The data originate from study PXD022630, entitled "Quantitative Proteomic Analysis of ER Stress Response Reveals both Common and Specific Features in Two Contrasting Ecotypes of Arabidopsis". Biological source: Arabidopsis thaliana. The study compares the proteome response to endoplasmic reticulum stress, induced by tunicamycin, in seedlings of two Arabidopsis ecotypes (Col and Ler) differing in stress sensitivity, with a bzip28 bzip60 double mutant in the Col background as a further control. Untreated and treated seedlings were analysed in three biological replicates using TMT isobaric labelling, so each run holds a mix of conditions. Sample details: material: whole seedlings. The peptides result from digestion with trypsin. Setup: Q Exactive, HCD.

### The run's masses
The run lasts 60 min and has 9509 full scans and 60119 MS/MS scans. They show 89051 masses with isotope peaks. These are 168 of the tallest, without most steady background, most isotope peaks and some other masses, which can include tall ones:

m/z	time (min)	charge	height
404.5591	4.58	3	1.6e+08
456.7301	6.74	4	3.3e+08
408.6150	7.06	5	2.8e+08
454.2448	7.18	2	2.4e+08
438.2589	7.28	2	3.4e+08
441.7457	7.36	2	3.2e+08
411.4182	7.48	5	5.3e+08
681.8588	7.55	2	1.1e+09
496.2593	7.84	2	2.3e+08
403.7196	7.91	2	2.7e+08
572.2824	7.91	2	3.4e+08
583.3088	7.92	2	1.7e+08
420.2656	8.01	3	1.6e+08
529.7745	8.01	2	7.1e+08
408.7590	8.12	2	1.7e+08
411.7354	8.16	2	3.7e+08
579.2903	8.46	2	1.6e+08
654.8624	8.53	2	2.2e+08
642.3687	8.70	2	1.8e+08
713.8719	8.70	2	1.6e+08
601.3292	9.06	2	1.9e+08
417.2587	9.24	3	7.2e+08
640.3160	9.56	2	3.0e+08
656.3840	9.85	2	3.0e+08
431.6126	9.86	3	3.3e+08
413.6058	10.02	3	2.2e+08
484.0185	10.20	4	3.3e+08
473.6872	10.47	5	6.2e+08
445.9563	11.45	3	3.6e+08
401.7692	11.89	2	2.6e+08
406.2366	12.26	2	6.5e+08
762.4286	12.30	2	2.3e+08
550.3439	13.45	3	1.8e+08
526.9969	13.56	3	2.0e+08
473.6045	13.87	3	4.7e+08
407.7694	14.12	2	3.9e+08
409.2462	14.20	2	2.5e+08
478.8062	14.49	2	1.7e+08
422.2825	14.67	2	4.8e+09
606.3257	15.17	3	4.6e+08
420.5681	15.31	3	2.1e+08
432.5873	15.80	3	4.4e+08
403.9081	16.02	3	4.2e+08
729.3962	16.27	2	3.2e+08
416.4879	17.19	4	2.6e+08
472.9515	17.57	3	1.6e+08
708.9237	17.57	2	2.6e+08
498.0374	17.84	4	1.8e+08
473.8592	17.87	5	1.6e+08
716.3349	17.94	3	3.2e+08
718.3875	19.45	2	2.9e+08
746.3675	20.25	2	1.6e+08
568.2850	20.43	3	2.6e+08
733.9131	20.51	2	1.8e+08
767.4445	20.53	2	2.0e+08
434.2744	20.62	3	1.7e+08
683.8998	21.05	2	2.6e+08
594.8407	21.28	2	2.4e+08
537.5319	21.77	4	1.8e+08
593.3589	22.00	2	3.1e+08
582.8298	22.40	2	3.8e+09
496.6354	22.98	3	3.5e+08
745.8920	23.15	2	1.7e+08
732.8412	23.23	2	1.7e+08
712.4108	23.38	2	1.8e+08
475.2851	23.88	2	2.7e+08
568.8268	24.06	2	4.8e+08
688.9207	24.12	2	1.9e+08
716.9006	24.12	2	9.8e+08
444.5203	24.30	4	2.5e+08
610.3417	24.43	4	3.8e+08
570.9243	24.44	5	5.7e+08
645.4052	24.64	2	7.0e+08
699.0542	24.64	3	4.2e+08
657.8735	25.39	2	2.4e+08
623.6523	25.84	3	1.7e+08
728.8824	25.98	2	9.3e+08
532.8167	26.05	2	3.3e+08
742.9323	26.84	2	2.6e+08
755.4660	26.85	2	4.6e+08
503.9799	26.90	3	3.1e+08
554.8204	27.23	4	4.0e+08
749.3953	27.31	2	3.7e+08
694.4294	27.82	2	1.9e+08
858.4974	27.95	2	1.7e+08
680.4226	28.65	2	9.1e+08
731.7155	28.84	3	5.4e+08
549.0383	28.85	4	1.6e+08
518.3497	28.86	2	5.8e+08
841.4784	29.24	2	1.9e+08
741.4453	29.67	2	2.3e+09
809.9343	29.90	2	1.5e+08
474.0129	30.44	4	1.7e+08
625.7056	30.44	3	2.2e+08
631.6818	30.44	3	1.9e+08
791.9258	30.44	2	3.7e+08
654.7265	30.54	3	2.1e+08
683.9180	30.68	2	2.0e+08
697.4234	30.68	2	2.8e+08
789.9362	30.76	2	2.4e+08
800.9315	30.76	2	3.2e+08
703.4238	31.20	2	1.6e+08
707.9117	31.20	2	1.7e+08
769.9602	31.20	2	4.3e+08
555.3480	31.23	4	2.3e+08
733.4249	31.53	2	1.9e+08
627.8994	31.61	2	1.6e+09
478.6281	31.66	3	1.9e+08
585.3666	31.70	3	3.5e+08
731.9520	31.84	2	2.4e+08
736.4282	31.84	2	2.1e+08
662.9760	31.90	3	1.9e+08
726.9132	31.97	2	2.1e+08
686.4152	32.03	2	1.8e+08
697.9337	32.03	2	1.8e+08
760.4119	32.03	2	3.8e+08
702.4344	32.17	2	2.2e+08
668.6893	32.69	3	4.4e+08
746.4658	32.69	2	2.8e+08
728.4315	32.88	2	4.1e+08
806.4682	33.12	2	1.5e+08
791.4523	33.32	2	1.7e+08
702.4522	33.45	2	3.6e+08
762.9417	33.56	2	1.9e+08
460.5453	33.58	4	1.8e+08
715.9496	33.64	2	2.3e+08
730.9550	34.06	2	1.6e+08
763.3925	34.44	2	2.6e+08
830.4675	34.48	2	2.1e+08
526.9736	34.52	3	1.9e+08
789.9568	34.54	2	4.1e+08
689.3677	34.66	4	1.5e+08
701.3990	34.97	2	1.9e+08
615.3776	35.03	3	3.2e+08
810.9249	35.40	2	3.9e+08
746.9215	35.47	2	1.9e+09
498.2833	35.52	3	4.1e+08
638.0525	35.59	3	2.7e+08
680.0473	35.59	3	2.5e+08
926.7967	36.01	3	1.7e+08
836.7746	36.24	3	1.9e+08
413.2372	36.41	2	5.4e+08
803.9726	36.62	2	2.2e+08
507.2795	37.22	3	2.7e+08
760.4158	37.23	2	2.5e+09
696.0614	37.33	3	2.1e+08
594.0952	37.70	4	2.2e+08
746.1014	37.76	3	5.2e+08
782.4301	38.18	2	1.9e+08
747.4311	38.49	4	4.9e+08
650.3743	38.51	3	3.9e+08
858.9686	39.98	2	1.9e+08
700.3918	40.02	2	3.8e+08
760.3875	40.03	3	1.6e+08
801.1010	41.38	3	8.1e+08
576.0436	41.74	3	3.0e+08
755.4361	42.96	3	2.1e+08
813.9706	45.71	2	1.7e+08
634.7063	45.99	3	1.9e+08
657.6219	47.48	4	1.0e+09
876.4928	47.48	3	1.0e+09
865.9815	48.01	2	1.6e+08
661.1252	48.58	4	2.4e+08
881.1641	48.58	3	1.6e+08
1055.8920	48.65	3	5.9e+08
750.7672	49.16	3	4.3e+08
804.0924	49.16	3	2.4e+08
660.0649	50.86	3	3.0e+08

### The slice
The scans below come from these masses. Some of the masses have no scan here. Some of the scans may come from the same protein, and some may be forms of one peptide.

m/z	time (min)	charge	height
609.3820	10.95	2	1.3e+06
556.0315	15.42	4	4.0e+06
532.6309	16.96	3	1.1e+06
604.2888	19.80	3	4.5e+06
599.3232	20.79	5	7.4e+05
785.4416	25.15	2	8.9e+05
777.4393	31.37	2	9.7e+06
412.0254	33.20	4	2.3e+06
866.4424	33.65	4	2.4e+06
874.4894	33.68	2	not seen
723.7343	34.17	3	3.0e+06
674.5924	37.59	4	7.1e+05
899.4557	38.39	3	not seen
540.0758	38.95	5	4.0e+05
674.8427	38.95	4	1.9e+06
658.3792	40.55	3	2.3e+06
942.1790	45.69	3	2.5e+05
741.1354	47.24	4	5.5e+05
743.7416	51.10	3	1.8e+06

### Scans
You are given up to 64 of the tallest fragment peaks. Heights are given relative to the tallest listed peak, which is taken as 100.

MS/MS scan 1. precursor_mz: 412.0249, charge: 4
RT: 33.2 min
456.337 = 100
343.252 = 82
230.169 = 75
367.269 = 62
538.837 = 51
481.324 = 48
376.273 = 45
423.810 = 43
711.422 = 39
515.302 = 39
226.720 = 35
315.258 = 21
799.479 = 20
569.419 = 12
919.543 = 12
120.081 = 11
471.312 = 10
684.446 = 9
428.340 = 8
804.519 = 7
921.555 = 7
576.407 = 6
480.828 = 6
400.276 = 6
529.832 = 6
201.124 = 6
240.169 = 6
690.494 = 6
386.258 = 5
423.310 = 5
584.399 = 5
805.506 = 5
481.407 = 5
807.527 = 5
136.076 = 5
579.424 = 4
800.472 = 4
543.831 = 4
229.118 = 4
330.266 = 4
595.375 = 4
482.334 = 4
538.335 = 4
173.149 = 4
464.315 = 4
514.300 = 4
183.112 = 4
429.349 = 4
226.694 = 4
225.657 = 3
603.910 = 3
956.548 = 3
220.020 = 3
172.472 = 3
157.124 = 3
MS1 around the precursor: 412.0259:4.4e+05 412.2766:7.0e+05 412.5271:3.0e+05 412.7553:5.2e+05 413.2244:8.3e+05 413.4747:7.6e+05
Explained peaks: y1 +K[+229.1629] at 376.273 | y2(2+) +K[+229.1629] at 367.269 | y3(2+) +L at 423.810 | y4(2+) +D at 481.324 | y5(2+) +D at 538.837 | y6(2+) +L at 595.375 | b1 +[+229.1629]-L at 343.252 | b2 +L at 456.337 | b3 +L at 569.419 | b4 +D at 684.446 | b5 +D at 799.479 | y5-18(2+) at 529.832 | a1 at 315.258 | a2 at 428.340 | internal LD-28 at 201.124 | internal LD at 229.118 | tag ion at 230.169 | a2 13C at 429.349 | b5 13C at 800.472
Leading candidate: [+229.1629]-LLLDDLK[+229.1629]K[+229.1629] (99%)

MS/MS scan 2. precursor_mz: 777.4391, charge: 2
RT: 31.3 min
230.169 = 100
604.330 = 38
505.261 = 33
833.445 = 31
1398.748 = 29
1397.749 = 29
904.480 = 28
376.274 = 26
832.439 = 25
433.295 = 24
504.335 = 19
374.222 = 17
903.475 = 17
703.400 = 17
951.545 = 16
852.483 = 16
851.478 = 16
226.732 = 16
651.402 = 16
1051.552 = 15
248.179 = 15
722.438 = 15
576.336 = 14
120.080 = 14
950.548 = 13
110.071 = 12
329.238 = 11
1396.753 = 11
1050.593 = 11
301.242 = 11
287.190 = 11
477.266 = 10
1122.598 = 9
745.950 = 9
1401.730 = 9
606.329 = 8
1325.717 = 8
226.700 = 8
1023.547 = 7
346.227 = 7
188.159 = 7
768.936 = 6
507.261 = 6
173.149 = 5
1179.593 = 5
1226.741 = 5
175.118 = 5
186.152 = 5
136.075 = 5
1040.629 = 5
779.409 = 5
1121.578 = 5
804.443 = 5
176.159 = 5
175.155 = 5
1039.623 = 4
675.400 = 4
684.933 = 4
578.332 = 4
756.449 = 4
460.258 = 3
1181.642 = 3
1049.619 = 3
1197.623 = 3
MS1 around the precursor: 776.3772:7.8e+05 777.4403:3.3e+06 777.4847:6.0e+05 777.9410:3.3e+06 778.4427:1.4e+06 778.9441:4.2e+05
Explained peaks: y1 +K[+229.1629] at 376.274 | y2 +G at 433.295 | y3 +A at 504.335 | y4 +F at 651.402 | y5 +A at 722.438 | y6 +E at 851.478 | y7 +V at 950.548 | y8 +V at 1049.619 | b1 +[+229.1629]-G at 287.190 | b2 +S at 374.222 | b3 +M at 505.261 | b4 +V at 604.330 | b5 +V at 703.400 | b6 +E at 832.439 | b7 +A at 903.475 | b9 +FA at 1121.578 | a2 at 346.227 | a3 at 477.266 | a4 at 576.336 | a5 at 675.400 | a6 at 804.443 | immonium F at 120.080 | tag ion at 230.169 | y6 13C at 852.483 | y7 13C at 951.545
Leading candidate: [+229.1629]-GSMVVEAFAGK[+229.1629] (99%)

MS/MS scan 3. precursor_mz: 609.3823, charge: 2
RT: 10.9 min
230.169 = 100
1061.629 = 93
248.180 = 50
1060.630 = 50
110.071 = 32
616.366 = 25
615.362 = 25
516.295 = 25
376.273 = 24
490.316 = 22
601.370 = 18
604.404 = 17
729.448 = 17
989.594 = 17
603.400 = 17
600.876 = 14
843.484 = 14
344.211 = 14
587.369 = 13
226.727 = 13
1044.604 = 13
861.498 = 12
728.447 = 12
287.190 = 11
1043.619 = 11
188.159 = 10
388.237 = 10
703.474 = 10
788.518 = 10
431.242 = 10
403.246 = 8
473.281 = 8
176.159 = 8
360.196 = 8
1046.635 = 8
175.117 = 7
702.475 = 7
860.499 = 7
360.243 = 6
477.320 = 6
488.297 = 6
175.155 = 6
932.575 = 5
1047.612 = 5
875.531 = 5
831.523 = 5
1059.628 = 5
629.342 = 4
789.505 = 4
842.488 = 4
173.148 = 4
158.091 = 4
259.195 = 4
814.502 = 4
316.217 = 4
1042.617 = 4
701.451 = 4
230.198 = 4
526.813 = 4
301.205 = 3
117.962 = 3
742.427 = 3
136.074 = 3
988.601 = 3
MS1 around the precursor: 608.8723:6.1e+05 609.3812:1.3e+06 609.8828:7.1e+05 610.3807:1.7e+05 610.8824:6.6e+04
Explained peaks: y1 +K[+229.1629] at 376.273 | y2 +N at 490.316 | y3 +I at 603.400 | b1 +[+229.1629]-G at 287.190 | b2 +T at 388.237 | b3 +Q at 516.295 | b4 +V at 615.362 | b5 +I at 728.447 | b6 +N at 842.488 | a1 at 259.195 | a2 at 360.243 | a3 at 488.297 | a4 at 587.369 | a6 at 814.502 | tag ion at 230.169
Leading candidate: [+229.1629]-GTQVINK[+229.1629] (99%)

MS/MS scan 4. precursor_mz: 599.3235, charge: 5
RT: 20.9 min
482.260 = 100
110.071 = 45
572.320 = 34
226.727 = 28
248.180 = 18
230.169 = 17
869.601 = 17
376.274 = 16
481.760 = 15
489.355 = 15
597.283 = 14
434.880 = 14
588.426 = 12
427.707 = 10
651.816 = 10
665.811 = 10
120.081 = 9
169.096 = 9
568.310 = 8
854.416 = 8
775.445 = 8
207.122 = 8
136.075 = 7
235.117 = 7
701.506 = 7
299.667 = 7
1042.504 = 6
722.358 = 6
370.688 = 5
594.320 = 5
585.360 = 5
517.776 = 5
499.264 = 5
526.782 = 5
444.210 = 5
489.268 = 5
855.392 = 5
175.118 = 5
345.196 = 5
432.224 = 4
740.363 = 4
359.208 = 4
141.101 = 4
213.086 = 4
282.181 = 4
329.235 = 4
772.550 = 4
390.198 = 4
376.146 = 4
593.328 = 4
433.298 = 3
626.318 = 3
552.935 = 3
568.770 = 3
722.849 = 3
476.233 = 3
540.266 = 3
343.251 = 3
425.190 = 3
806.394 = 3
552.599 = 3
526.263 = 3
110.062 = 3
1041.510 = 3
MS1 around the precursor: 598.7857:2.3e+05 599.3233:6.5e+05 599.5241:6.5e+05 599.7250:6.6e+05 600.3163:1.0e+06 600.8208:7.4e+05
Explained peaks: y1 +K[+229.1629] at 376.274 | y2 +L at 489.355 | y3 +V at 588.426 | y4 +I at 701.506 | y5 +A at 772.550 | y6 +P at 869.601 | y12(2+) at 775.445 | b1 +[+229.1629]-C[+57.0215] at 390.198 | b2 +V at 489.268 | b3 +H at 626.318 | b4 +N at 740.363 | b4(2+) at 370.688 | b5 +N at 854.416 | b5(2+) at 427.707 | b6(2+) +P at 476.233 | b7(2+) +Q at 540.266 | b8(2+) +G at 568.770 | b9(2+) +G at 597.283 | b10(2+) +H at 665.811 | b10(3+) at 444.210 | b11(2+) +L at 722.358 | b13(3+) +PD at 552.599 | internal PAI at 282.181 | internal PDY at 376.146 | immonium H at 110.071 | immonium Y at 136.075 | tag ion at 230.169 | b13(3+) 13C at 552.935 | b11(2+) 13C at 722.849
Leading candidate: [+229.1629]-C[+57.0215]VHNNPQGGHLPDYAPHPAIVLK[+229.1629] (99%)

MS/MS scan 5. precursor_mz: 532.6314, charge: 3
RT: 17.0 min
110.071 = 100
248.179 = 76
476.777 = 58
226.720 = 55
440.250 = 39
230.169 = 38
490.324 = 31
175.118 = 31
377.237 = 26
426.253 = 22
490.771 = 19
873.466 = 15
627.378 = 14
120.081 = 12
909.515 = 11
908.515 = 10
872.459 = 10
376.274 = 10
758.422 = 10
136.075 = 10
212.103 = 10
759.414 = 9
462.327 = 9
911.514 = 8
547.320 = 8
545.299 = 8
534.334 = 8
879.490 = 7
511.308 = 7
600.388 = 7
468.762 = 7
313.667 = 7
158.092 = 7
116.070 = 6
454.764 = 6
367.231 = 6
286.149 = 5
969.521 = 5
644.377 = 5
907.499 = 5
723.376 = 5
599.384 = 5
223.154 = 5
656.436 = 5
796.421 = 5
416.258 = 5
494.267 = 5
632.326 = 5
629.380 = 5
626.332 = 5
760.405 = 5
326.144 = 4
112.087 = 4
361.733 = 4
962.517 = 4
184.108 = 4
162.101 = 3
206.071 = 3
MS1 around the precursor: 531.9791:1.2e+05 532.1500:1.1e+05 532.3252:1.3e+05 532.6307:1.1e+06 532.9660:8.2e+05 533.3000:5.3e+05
Explained peaks: y1 +R at 175.118 | y3 +LQ at 416.258 | y4 +E at 545.299 | y5 +V at 644.377 | y6 +N at 758.422 | y7 +N at 872.459 | y8 +P at 969.521 | b1 +[+229.1629]-F at 377.237 | b2 +I at 490.324 | b3 +H at 627.378 | b6(2+) +PNN at 476.777 | y1-17 at 158.092 | y2-17 at 286.149 | a2 at 462.327 | a3 at 599.384 | internal PN-28 at 184.108 | internal PN at 212.103 | internal PNN at 326.144 | immonium H at 110.071 | immonium R-17 at 112.087 | immonium F at 120.081 | tag ion at 230.169 | y6 13C at 759.414 | y6 13C2 at 760.405
Leading candidate: [+229.1629]-FIHPNNVELQR (99%)

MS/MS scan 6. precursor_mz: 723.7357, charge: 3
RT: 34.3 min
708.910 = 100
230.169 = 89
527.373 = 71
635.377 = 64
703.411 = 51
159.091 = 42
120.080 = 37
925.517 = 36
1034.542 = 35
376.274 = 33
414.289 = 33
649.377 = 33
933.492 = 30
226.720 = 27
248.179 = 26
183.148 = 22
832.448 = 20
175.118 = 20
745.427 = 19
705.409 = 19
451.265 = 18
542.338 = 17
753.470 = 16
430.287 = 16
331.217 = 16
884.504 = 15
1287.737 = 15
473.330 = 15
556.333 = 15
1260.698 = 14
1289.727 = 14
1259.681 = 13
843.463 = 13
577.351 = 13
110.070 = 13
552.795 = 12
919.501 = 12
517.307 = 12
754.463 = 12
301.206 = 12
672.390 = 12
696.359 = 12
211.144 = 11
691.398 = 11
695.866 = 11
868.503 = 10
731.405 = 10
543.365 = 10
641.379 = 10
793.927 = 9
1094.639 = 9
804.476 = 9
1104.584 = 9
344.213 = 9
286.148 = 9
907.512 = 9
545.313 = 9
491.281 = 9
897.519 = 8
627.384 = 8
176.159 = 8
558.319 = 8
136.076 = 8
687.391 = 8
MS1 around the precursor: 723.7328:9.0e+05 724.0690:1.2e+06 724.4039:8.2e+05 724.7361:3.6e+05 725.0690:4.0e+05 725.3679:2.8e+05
Explained peaks: y1 +R at 175.118 | y4 +TIQ at 517.307 | y6 +SV at 703.411 | y7 +E at 832.448 | y8 +T at 933.492 | y9 +T at 1034.542 | b1 +[+229.1629]-A at 301.206 | b2 +I at 414.289 | b3 +L at 527.373 | b5 +PE at 753.470 | b6 +N[+0.9840] at 868.503 | b7 +G at 925.517 | y2-17 at 286.148 | b7-18 at 907.512 | a7 at 897.519 | tag ion at 230.169 | b5 13C at 754.463
Leading candidate: [+229.1629]-AILPEN[+0.9840]GPLTTESVTIQR (90%)

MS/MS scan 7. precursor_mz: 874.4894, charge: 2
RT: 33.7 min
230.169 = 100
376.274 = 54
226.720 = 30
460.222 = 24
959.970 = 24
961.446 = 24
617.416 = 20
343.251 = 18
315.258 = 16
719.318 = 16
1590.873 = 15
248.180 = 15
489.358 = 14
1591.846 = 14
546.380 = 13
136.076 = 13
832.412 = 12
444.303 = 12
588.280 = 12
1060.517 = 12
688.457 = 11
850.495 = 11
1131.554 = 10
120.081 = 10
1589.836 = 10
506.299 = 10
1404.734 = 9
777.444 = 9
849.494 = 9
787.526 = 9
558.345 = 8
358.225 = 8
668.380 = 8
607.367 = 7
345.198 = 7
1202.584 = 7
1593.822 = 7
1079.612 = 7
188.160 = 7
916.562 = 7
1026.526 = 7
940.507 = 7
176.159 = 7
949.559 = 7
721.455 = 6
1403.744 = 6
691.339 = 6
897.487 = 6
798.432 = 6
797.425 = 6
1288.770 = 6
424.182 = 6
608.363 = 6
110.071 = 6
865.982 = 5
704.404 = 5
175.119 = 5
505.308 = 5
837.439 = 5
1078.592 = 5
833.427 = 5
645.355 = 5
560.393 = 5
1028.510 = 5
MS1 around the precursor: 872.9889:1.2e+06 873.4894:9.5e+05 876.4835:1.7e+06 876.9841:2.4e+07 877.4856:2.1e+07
Explained peaks: y1 +K[+229.1629] at 376.274 | y2 +L at 489.358 | y3 +G at 546.380 | y4 +A at 617.416 | y5 +A at 688.457 | y6 +V at 787.526 | y7 +E at 916.562 | b1 +[+229.1629]-D at 345.198 | b2 +D at 460.222 | b3 +Q at 588.280 | b4 +M at 719.318 | b5 +I at 832.412 | b6 +E at 961.446 | b7 +V at 1060.517 | b8 +A at 1131.554 | b9 +A at 1202.584 | p-17(2+) at 865.982 | tag ion at 230.169 | b5 13C at 833.427
Leading candidate: [+229.1629]-DDQMIEVAAGLK[+229.1629] (90%)
Probable second peptide in the scan: [+229.1629]-ITYLEVEYEK[+229.1629], charge 2, m/z 873.00; its peaks: b2 at 444.303 | b3 at 607.367 | y3 at 668.380 | y4 at 797.425 | b5 at 849.494

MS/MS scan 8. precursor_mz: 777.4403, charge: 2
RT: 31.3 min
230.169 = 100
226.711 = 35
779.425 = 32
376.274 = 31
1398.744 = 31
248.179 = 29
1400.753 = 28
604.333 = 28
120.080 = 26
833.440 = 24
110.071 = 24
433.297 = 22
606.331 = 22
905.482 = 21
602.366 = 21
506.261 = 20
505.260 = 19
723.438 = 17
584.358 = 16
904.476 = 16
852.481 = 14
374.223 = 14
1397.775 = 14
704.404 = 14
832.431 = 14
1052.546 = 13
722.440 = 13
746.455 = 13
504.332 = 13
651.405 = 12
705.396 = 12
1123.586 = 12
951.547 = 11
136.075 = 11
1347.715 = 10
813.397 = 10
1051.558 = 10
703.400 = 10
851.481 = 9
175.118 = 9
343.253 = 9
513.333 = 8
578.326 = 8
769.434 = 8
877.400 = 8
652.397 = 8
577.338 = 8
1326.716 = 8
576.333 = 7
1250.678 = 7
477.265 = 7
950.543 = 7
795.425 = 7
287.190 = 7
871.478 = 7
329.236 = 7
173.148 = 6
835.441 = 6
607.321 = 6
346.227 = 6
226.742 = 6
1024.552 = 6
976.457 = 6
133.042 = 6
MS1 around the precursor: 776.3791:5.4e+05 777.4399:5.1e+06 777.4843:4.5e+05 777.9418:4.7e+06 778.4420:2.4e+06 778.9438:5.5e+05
Same precursor as scan 2 and at about the same time. Recurring here: scan 2's b5, y1, y2, y3, y4, y5, y6 and y7.
Explained peaks: y1 +K[+229.1629] at 376.274 | y2 +G at 433.297 | y3 +A at 504.332 | y4 +F at 651.405 | y5 +A at 722.440 | y6 +E at 851.481 | y7 +V at 950.543 | b1 +[+229.1629]-G at 287.190 | b2 +S at 374.223 | b3 +M at 505.260 | b4 +V at 604.333 | b5 +V at 703.400 | a2 at 346.227 | a3 at 477.265 | a4 at 576.333 | immonium F at 120.080 | tag ion at 230.169
Leading candidate: [+229.1629]-GSMVVEAFAGK[+229.1629] (99%)

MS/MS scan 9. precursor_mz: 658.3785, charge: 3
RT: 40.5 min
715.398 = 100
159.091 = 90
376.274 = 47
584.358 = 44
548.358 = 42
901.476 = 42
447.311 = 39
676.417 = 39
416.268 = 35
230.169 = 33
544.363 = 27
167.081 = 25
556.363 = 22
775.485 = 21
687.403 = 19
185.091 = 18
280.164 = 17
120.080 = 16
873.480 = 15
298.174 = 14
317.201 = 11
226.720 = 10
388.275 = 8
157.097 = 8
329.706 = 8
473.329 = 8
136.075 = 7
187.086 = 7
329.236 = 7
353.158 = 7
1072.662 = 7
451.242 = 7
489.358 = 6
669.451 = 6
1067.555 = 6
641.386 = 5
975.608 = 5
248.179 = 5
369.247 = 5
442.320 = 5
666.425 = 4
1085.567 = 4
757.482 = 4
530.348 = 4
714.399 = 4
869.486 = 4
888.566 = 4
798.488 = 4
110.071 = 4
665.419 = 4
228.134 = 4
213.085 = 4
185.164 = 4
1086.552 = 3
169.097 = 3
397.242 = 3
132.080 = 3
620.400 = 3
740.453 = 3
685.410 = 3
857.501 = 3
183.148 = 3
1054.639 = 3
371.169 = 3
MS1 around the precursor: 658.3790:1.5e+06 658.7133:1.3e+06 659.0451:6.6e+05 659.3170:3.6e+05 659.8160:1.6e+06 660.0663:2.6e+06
Explained peaks: y1 +K[+229.1629] at 376.274 | y2 +A at 447.311 | y3 +T at 548.358 | y4 +Q at 676.417 | y5 +V at 775.485 | y6 +L at 888.566 | y7 +S at 975.608 | b1 +[+229.1629]-S at 317.201 | b2 +V at 416.268 | b4 +PA at 584.358 | b5 +M at 715.398 | b6 +W at 901.476 | b8 +PS at 1085.567 | y3-18 at 530.348 | y4-18(2+) at 329.706 | y8-18 at 1054.639 | b8-18 at 1067.555 | a2 at 388.275 | a4 at 556.363 | a5 at 687.403 | a6 at 873.480 | internal PS-28 at 157.097 | internal PS-18 at 167.081 | internal PA at 169.097 | internal PS at 185.091 | internal VQ at 228.134 | internal PSL-18 at 280.164 | internal PSL at 298.174 | internal WPS-18 at 353.158 | internal WPS at 371.169 | internal PSLV at 397.242 | immonium W at 159.091 | tag ion at 230.169
Leading candidate: [+229.1629]-SVPAMWPSLVQTAK[+229.1629] (99%)

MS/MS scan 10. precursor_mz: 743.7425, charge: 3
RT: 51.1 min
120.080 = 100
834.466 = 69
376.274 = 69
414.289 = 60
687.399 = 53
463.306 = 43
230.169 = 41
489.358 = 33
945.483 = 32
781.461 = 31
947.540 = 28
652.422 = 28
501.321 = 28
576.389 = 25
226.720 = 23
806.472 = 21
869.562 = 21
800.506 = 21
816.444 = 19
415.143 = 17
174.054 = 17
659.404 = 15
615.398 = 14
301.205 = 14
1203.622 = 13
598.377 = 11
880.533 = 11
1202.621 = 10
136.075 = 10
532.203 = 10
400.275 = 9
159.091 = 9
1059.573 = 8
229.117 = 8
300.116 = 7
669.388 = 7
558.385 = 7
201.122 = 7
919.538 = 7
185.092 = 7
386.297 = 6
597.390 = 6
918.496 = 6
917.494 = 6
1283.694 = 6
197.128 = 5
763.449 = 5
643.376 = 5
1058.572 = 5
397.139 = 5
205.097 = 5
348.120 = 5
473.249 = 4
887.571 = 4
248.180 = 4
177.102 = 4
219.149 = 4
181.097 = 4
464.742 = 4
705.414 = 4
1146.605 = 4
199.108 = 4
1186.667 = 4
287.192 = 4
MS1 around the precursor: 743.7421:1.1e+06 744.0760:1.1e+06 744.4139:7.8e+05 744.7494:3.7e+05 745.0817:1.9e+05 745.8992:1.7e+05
Explained peaks: y1 +K[+229.1629] at 376.274 | y2 +I at 489.358 | y3 +Y at 652.422 | y4 +E at 781.461 | y5 +V at 880.533 | b1 +[+229.1629]-A at 301.205 | b2 +I at 414.289 | b4 +PS at 598.377 | b5 +W[+31.9898] at 816.444 | b6 +E at 945.483 | b7 +L at 1058.572 | b9 +SG at 1202.621 | y4-18 at 763.449 | a2 at 386.297 | a6 at 917.494 | internal GF-28 at 177.102 | internal PS at 185.092 | internal LS at 201.122 | internal GF at 205.097 | internal VE at 229.117 | internal W[+31.9898]E at 348.120 | internal PSW[+31.9898]E at 532.203 | immonium F at 120.080 | immonium Y at 136.075 | immonium W at 159.091 | tag ion at 230.169 | a6 13C at 918.496 | b9 13C at 1203.622
Leading candidate: [+229.1629]-AIPSW[+31.9898]ELSGFVEYIK[+229.1629] (90%)

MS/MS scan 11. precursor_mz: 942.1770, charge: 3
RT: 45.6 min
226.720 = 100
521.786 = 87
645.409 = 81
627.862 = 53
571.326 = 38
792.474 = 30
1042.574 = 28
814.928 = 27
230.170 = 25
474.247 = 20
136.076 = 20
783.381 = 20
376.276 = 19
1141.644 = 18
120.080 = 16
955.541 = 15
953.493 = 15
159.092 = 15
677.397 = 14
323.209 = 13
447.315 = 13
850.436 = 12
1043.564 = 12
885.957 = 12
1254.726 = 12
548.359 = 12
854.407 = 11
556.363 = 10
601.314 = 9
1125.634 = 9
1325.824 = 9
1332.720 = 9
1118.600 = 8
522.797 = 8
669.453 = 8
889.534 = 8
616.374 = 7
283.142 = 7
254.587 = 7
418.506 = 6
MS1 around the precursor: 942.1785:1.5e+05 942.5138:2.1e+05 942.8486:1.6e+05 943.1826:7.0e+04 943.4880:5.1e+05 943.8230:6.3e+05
Explained peaks: y1 +K[+229.1629] at 376.276 | y2 +A at 447.315 | y3 +T at 548.359 | y4 +P at 645.409 | y4(2+) at 323.209 | y5 +F at 792.474 | y6 +Y at 955.541 | y8 +AV at 1125.634 | b3 +[+229.1629]-RTE at 616.374 | b7 at 1042.574 | b7(2+) at 521.786 | b8 +V at 1141.644 | b8(2+) at 571.326 | b9 +L at 1254.726 | b9(2+) at 627.862 | b10(2+) +V at 677.397 | b12(2+) +C[+57.0215]N[+0.9840] at 814.928 | b13(2+) +A at 850.436 | b14(2+) +A at 885.957 | immonium F at 120.080 | immonium Y at 136.076 | tag ion at 230.170 | b7 13C at 1043.564
Leading candidate: [+229.1629]-RTETPLDVLVC[+57.0215]N[+0.9840]AAVYFPTAK[+229.1629] (98%)

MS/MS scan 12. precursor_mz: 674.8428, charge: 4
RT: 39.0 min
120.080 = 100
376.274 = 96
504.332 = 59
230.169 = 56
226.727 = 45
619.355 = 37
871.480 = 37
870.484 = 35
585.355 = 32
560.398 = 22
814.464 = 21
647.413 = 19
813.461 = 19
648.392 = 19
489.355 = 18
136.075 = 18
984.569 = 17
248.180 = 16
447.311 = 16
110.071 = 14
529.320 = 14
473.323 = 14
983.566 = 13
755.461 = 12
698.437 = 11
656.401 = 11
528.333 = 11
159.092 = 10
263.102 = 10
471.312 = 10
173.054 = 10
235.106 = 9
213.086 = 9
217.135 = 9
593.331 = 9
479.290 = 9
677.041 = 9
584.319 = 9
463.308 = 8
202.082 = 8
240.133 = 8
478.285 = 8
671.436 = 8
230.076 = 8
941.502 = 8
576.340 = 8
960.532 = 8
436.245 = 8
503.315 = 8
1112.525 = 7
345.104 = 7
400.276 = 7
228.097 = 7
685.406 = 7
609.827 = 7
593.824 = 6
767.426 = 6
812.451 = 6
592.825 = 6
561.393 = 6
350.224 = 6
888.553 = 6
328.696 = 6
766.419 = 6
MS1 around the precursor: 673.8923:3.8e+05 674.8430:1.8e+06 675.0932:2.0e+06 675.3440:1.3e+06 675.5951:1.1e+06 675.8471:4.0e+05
Explained peaks: y1 +K[+229.1629] at 376.274 | y2 +A at 447.311 | y3 +G at 504.332 | y4 +D at 619.355 | y5 +F at 766.419 | b2 +[+229.1629]-GL at 400.276 | b3 +A at 471.312 | b4 +G at 528.333 | b5 +G at 585.355 | b6 +L at 698.437 | b7 +N[+0.9840] at 813.461 | b8 +G at 870.484 | b9 +L at 983.566 | internal N[+0.9840]G at 173.054 | internal NS at 202.082 | internal DGG at 230.076 | internal DF-28 at 235.106 | internal DF at 263.102 | internal DGGD at 345.104 | immonium F at 120.080 | tag ion at 230.169 | b8 13C at 871.480
Leading candidate: [+229.1629]-GLAGGLN[+0.9840]GLNSSAMIDGGDFDGAK[+229.1629] (98%)

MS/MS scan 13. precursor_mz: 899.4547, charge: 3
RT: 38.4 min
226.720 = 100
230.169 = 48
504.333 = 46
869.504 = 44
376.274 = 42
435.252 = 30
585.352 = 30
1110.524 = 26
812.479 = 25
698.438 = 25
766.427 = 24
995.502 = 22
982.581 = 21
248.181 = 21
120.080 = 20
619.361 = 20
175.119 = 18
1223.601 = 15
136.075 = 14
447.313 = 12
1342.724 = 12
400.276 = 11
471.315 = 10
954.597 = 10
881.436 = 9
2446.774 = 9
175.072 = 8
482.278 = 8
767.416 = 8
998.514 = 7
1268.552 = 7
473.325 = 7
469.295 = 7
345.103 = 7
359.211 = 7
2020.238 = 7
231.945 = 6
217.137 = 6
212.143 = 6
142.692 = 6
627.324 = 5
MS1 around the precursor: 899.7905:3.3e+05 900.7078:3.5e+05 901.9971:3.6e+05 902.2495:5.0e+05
The same neutral mass as scan 12, at another charge. A modification may sit on another residue here, which would move the fragments between the two sites. The peaks in common include that scan's b3, b5, b6, y1, y2, y3, y4 and y5.
Explained peaks: y1 +K[+229.1629] at 376.274 | y2 +A at 447.313 | y3 +G at 504.333 | y4 +D at 619.361 | y5 +F at 766.427 | y8 +GGD at 995.502 | y9 +D at 1110.524 | y10 +I at 1223.601 | b2 +[+229.1629]-GL at 400.276 | b3 +A at 471.315 | b5 +GG at 585.352 | b6 +L at 698.438 | b7 +N at 812.479 | b8 +G at 869.504 | b9 +L at 982.581 | b13 at 1342.724 | a9 at 954.597 | internal SS at 175.072 | internal DGGD at 345.103 | immonium F at 120.080 | tag ion at 230.169
Leading candidate: [+229.1629]-GLAGGLNGLN[+0.9840]SSAMIDGGDFDGAK[+229.1629] (90%)

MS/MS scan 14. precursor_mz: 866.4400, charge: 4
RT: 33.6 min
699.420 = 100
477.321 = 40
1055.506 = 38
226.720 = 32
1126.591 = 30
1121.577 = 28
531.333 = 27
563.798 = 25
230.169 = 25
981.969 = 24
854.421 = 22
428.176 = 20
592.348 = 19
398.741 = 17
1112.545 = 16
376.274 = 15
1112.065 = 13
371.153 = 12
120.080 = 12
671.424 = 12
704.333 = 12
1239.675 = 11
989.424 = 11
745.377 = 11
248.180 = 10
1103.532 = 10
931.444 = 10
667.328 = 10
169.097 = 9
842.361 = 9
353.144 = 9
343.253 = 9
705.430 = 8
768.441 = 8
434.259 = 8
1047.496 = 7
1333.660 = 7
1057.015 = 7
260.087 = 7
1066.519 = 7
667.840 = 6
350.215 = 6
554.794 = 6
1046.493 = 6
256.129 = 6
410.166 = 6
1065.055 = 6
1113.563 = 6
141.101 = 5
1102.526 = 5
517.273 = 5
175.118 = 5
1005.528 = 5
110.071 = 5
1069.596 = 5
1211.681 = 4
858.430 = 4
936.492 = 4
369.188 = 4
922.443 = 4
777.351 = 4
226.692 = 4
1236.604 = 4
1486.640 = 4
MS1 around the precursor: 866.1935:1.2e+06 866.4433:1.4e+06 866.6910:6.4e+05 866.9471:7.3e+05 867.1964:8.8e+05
Explained peaks: y1 +K[+229.1629] at 376.274 | y2 +T at 477.321 | y3 +D at 592.348 | y4 +L at 705.430 | y6 +AC[+57.0215] at 936.492 | y8 +GQ at 1121.577 | y9 +N[+0.9840] at 1236.604 | y10 +P at 1333.660 | y10(2+) at 667.328 | y11(2+) +R at 745.377 | y14(2+) +EQD at 931.444 | y15(2+) +T at 981.969 | y16(2+) +F at 1055.506 | b1 +[+229.1629]-I at 343.253 | b3 +ST at 531.333 | b5 +PA at 699.420 | b10 at 1126.591 | b11 +L at 1239.675 | b18(2+) at 1065.055 | y14-18(2+) at 922.443 | y16-18(2+) at 1046.493 | a5 at 671.424 | a11 at 1211.681 | internal PA-28 at 141.101 | internal PA at 169.097 | internal PAS at 256.129 | internal SDG at 260.087 | internal DRP at 369.188 | internal PASD at 371.153 | internal PASDG at 428.176 | immonium F at 120.080 | tag ion at 230.169 | y10(2+) 13C at 667.840
Leading candidate: [+229.1629]-ISTPAPASDGLLFTEQDRPN[+0.9840]GQAC[+57.0215]LDTK[+229.1629] with an M+1 precursor (90%)

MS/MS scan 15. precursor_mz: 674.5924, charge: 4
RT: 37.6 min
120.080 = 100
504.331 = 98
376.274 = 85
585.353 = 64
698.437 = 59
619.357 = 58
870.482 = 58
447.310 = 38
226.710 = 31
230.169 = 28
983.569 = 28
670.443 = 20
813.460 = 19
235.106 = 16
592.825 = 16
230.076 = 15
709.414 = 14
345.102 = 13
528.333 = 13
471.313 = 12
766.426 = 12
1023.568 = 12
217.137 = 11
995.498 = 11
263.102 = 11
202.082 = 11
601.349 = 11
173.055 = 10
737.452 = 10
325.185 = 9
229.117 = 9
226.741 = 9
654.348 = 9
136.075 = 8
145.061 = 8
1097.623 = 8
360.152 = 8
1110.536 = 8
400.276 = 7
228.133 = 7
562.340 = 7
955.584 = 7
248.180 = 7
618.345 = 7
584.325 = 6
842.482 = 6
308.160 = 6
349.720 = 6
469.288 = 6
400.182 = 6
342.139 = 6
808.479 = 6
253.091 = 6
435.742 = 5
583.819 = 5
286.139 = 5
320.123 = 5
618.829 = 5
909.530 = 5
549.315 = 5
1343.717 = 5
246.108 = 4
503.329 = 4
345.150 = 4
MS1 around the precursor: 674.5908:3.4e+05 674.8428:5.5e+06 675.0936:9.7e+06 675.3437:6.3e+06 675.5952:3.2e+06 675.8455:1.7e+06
Against scan 12, this peptide measures about 1.00 Da lighter. Shared peaks include scan 12's b4, b5, b6, y1, y2, y3, y4 and y5.
Explained peaks: y1 +K[+229.1629] at 376.274 | y2 +A at 447.310 | y3 +G at 504.331 | y4 +D at 619.357 | y5 +F at 766.426 | y8 +GGD at 995.498 | b2 +[+229.1629]-GL at 400.276 | b3 +A at 471.313 | b4 +G at 528.333 | b5 +G at 585.353 | b6 +L at 698.437 | y4-18 at 601.349 | a6 at 670.443 | internal DG-28 at 145.061 | internal DG at 173.055 | internal NS at 202.082 | internal LN at 228.133 | internal ID at 229.117 | internal DGG at 230.076 | internal DF-28 at 235.106 | internal SSA at 246.108 | internal DF at 263.102 | internal IDG at 286.139 | internal GDF at 320.123 | internal DGGD at 345.102 | internal MID at 360.152 | immonium F at 120.080 | tag ion at 230.169
Leading candidate: [+229.1629]-GLAGGLNGLNSSAMIDGGDFDGAK[+229.1629] (90%)

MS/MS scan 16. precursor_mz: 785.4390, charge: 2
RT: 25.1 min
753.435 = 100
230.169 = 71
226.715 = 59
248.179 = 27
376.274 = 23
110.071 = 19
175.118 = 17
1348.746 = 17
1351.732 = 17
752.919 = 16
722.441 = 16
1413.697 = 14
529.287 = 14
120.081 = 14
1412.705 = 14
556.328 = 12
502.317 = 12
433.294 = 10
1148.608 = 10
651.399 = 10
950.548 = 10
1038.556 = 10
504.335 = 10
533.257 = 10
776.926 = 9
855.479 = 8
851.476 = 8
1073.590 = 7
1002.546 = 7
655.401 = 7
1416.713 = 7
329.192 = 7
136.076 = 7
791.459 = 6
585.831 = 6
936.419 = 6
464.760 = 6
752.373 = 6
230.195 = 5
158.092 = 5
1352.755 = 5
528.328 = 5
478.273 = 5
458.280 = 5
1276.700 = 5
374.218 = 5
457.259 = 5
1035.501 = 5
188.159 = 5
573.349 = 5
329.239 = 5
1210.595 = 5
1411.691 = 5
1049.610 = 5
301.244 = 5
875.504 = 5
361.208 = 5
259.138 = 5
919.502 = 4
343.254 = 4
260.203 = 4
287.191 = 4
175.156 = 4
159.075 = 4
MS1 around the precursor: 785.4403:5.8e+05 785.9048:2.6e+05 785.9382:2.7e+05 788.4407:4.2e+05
Against scan 8, this peptide measures about 16.00 Da heavier. The peaks in common include that scan's b2, y1, y2, y3, y4, y5, y6 and y7.
Explained peaks: y1 +K[+229.1629] at 376.274 | y2 +G at 433.294 | y3 +A at 504.335 | y4 +F at 651.399 | y5 +A at 722.441 | y6 +E at 851.476 | y7 +V at 950.548 | y8 +V at 1049.610 | b1 +[+229.1629]-G at 287.191 | b2 +S at 374.218 | b3-64 at 457.259 | b4-64 at 556.328 | b5-64 at 655.401 | b7-64 at 855.479 | b8-64 at 1002.546 | b9-64 at 1073.590 | p-64(2+) at 753.435 | p-17(2+) at 776.926 | immonium F at 120.081 | tag ion at 230.169
Leading candidate: [+229.1629]-GSM[+15.9949]VVEAFAGK[+229.1629] (99%)

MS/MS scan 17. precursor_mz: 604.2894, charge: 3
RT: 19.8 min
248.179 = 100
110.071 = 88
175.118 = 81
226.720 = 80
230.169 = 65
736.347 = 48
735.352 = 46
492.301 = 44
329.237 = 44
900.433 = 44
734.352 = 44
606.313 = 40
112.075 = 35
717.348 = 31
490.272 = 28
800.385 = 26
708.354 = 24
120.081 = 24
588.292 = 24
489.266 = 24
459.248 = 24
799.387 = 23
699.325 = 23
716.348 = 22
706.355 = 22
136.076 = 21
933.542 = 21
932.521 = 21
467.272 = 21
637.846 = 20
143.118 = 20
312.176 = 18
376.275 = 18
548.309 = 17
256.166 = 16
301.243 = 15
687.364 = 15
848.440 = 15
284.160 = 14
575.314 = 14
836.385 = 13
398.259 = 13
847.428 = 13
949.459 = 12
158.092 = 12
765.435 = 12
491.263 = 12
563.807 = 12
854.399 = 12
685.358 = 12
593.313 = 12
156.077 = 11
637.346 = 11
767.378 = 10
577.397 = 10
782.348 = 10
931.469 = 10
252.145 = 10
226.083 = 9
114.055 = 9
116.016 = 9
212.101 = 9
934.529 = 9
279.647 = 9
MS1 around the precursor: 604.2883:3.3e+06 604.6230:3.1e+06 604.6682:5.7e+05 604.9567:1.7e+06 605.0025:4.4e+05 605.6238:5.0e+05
Explained peaks: y1 +R at 175.118 | y2 +H at 312.176 | y3 +F at 459.248 | y4 +E at 588.292 | y5 +Q at 716.348 | b1 +[+229.1629]-V at 329.237 | b2 +C[+57.0215] at 489.266 | b4 +NM at 734.352 | b5 +L at 847.428 | y1-17 at 158.092 | y5-17 at 699.325 | y6-64 at 799.387 | y7-64 at 900.433 | b6-17 at 931.469 | a1 at 301.243 | a3 at 575.314 | a4 at 706.355 | immonium H at 110.071 | immonium F at 120.081 | tag ion at 230.169
Leading candidate: [+229.1629]-VC[+57.0215]NMLTM[+15.9949]QEFHR (99%)

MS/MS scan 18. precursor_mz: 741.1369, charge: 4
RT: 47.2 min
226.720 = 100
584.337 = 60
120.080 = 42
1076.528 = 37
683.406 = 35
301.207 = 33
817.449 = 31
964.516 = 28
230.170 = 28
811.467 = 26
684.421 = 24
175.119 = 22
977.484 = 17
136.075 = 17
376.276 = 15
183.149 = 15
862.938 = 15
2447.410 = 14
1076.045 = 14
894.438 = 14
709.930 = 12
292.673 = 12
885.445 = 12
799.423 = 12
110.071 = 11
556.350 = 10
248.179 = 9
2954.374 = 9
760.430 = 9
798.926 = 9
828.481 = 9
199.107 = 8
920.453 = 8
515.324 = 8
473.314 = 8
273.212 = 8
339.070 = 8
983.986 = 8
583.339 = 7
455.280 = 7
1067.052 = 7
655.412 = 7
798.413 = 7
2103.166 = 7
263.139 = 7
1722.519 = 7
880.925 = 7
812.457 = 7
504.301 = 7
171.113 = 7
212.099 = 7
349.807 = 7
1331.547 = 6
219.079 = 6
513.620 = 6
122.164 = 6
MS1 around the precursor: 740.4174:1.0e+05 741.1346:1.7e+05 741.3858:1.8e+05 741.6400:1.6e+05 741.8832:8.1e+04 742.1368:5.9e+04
Explained peaks: -
Leading candidate: no reliable match

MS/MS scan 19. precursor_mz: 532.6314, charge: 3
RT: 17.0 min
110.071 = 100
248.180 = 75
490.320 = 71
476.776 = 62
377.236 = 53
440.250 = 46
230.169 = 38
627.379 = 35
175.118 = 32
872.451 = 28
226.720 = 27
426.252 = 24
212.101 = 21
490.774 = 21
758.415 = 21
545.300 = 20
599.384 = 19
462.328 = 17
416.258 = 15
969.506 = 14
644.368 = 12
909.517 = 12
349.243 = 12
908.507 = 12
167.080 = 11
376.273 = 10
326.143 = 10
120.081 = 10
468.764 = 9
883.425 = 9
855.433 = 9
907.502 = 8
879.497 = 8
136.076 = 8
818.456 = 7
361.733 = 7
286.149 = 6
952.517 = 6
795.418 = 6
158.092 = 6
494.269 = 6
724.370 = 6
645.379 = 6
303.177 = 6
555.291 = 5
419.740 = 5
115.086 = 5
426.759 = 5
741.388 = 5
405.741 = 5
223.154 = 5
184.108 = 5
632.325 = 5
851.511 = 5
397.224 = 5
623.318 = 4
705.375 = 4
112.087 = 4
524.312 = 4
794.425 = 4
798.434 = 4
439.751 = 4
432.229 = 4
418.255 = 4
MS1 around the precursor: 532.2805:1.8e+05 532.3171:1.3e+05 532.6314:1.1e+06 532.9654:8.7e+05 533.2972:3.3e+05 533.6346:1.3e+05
The same precursor as scan 5 and at about the same time. Shared peaks include scan 5's b3, y1, y3, y4, y5, y6, y7 and y8.
Explained peaks: y1 +R at 175.118 | y2 +Q at 303.177 | y3 +L at 416.258 | y4 +E at 545.300 | y5 +V at 644.368 | y6 +N at 758.415 | y7 +N at 872.451 | y8 +P at 969.506 | b1 +[+229.1629]-F at 377.236 | b2 +I at 490.320 | b3 +H at 627.379 | b5(2+) +PN at 419.740 | b6 +N at 952.517 | y1-17 at 158.092 | y2-17 at 286.149 | y6-17 at 741.388 | y7-17 at 855.433 | a1 at 349.243 | a2 at 462.328 | a3 at 599.384 | p(2+) at 798.434 | internal PN-28 at 184.108 | internal PN at 212.101 | internal PNN at 326.143 | immonium H at 110.071 | immonium R-17 at 112.087 | immonium F at 120.081 | tag ion at 230.169 | y5 13C at 645.379
Leading candidate: [+229.1629]-FIHPNNVELQR (99%)

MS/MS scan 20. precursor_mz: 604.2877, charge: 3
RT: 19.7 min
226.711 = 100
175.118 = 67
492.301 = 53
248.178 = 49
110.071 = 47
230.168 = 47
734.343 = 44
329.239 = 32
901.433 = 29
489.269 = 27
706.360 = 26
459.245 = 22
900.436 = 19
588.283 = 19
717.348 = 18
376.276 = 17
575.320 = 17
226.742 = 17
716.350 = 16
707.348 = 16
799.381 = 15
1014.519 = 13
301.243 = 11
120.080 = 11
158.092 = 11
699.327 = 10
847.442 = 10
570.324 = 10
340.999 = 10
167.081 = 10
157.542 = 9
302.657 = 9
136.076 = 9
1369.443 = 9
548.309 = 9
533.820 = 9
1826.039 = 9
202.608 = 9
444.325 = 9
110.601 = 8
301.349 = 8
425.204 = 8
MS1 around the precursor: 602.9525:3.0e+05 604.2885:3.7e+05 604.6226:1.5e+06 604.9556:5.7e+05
Same precursor as scan 17 and at about the same time. Shared peaks include that scan's b1, b2, b4, b5, y1, y3, y4 and y5.
Explained peaks: y1 +R at 175.118 | y3 +FH at 459.245 | y4 +E at 588.283 | y5 +Q at 716.350 | b1 +[+229.1629]-V at 329.239 | b2 +C[+57.0215] at 489.269 | b4 +NM at 734.343 | b5 +L at 847.442 | y1-17 at 158.092 | y5-17 at 699.327 | y6-64 at 799.381 | y7-64 at 900.436 | a1 at 301.243 | a3 at 575.320 | a4 at 706.360 | immonium H at 110.071 | immonium F at 120.080 | tag ion at 230.168
Leading candidate: [+229.1629]-VC[+57.0215]NMLTM[+15.9949]QEFHR (99%)

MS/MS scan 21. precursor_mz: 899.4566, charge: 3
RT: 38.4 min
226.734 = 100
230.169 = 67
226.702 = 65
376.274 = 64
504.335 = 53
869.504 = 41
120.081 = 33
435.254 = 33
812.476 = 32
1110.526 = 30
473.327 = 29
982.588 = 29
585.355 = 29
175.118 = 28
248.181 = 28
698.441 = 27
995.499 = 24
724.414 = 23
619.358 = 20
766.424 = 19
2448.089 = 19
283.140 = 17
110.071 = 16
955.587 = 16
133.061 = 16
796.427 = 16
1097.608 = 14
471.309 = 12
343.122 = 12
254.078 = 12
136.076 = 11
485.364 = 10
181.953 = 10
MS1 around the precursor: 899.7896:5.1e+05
Same precursor as scan 13 and at about the same time. Recurring here: scan 13's b8, b9, y1, y3, y4, y5, y8 and y9.
Explained peaks: y1 +K[+229.1629] at 376.274 | y3 +GA at 504.335 | y4 +D at 619.358 | y5 +F at 766.424 | y8 +GGD at 995.499 | y9 +D at 1110.526 | b3 +[+229.1629]-GLA at 471.309 | b5 +GG at 585.355 | b6 +L at 698.441 | b7 +N at 812.476 | b8 +G at 869.504 | b9 +L at 982.588 | b10 +N[+0.9840] at 1097.608 | immonium F at 120.081 | tag ion at 230.169
Leading candidate: [+229.1629]-GLAGGLNGLN[+0.9840]SSAMIDGGDFDGAK[+229.1629] (85%); [+229.1629]-GLAGGLNGLNSSAMIDGGDFDGAK[+229.1629] with an M+1 precursor (5%)
The 1 Da shift has two readings: isotope or deamidation.

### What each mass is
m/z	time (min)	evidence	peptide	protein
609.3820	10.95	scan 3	[+229.1629]-GTQVINK[+229.1629]	At5g11420
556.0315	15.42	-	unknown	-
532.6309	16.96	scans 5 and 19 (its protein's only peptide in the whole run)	[+229.1629]-FIHPNNVELQR	DPP6 N-terminal domain-like protein (A0A5S9VGT3) (rests on one peptide)
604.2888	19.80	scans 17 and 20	[+229.1629]-VC[+57.0215]NMLTM[+15.9949]QEFHR	PORB (or a close relative)
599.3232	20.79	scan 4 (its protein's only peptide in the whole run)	[+229.1629]-C[+57.0215]VHNNPQGGHLPDYAPHPAIVLK[+229.1629]	BBD1 (rests on one peptide)
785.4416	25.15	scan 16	[+229.1629]-GSM[+15.9949]VVEAFAGK[+229.1629]	At5g11420 (or a close relative)
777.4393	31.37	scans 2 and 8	[+229.1629]-GSMVVEAFAGK[+229.1629]	At5g11420 (or a close relative)
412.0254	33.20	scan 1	[+229.1629]-LLLDDLK[+229.1629]K[+229.1629]	PORB (or a close relative)
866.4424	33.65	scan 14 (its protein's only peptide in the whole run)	[+229.1629]-ISTPAPASDGLLFTEQDRPN[+0.9840]GQAC[+57.0215]LDTK[+229.1629] with an M+1 precursor	BBD1 (rests on one peptide)
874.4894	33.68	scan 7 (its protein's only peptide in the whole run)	[+229.1629]-DDQMIEVAAGLK[+229.1629]	UGT74D1 (rests on one peptide)
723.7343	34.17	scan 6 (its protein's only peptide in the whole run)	[+229.1629]-AILPEN[+0.9840]GPLTTESVTIQR	DPP6 N-terminal domain-like protein (A0A5S9VGT3) (rests on one peptide)
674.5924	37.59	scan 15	[+229.1629]-GLAGGLNGLNSSAMIDGGDFDGAK[+229.1629]	PORB
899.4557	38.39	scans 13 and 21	[+229.1629]-GLAGGLNGLN[+0.9840]SSAMIDGGDFDGAK[+229.1629]	PORB
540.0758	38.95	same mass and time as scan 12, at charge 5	[+229.1629]-GLAGGLN[+0.9840]GLNSSAMIDGGDFDGAK[+229.1629]	PORB
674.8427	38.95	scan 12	[+229.1629]-GLAGGLN[+0.9840]GLNSSAMIDGGDFDGAK[+229.1629]	PORB
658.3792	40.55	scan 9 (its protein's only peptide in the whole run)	[+229.1629]-SVPAMWPSLVQTAK[+229.1629]	BGAL10 (rests on one peptide)
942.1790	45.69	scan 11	[+229.1629]-RTETPLDVLVC[+57.0215]N[+0.9840]AAVYFPTAK[+229.1629]	PORB
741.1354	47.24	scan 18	unknown	-
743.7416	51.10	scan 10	[+229.1629]-AIPSW[+31.9898]ELSGFVEYIK[+229.1629]	At5g11420

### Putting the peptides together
- Scans 1, 11, 12, 13, 15, 17, 20 and 21: 4 peptides of Protochlorophyllide reductase B, chloroplastic (PORB, P21218). These scans cover residues 162-182, 208-215, 251-274 and 281-292 of its 401 residues. 2 of the peptides could also come from a close relative.
- Scans 2, 3, 8, 10 and 16: 3 peptides of BIIDXI-like protein At5g11420 (At5g11420, Q9LYE7). These scans cover residues 44-50, 52-66 and 292-302 of its 366 residues. 1 of the peptides could also come from a close relative.
- Scans 4 and 14: 2 peptides of Bifunctional nuclease 1 (BBD1, Q9FWS6). These scans cover residues 117-139 and 258-285 of its 325 residues.
- Scans 5, 6 and 19: 2 peptides of DPP6 N-terminal domain-like protein (C24_LOCUS2217, A0A5S9VGT3). These scans cover residues 290-307 and 669-679 of its 706 residues.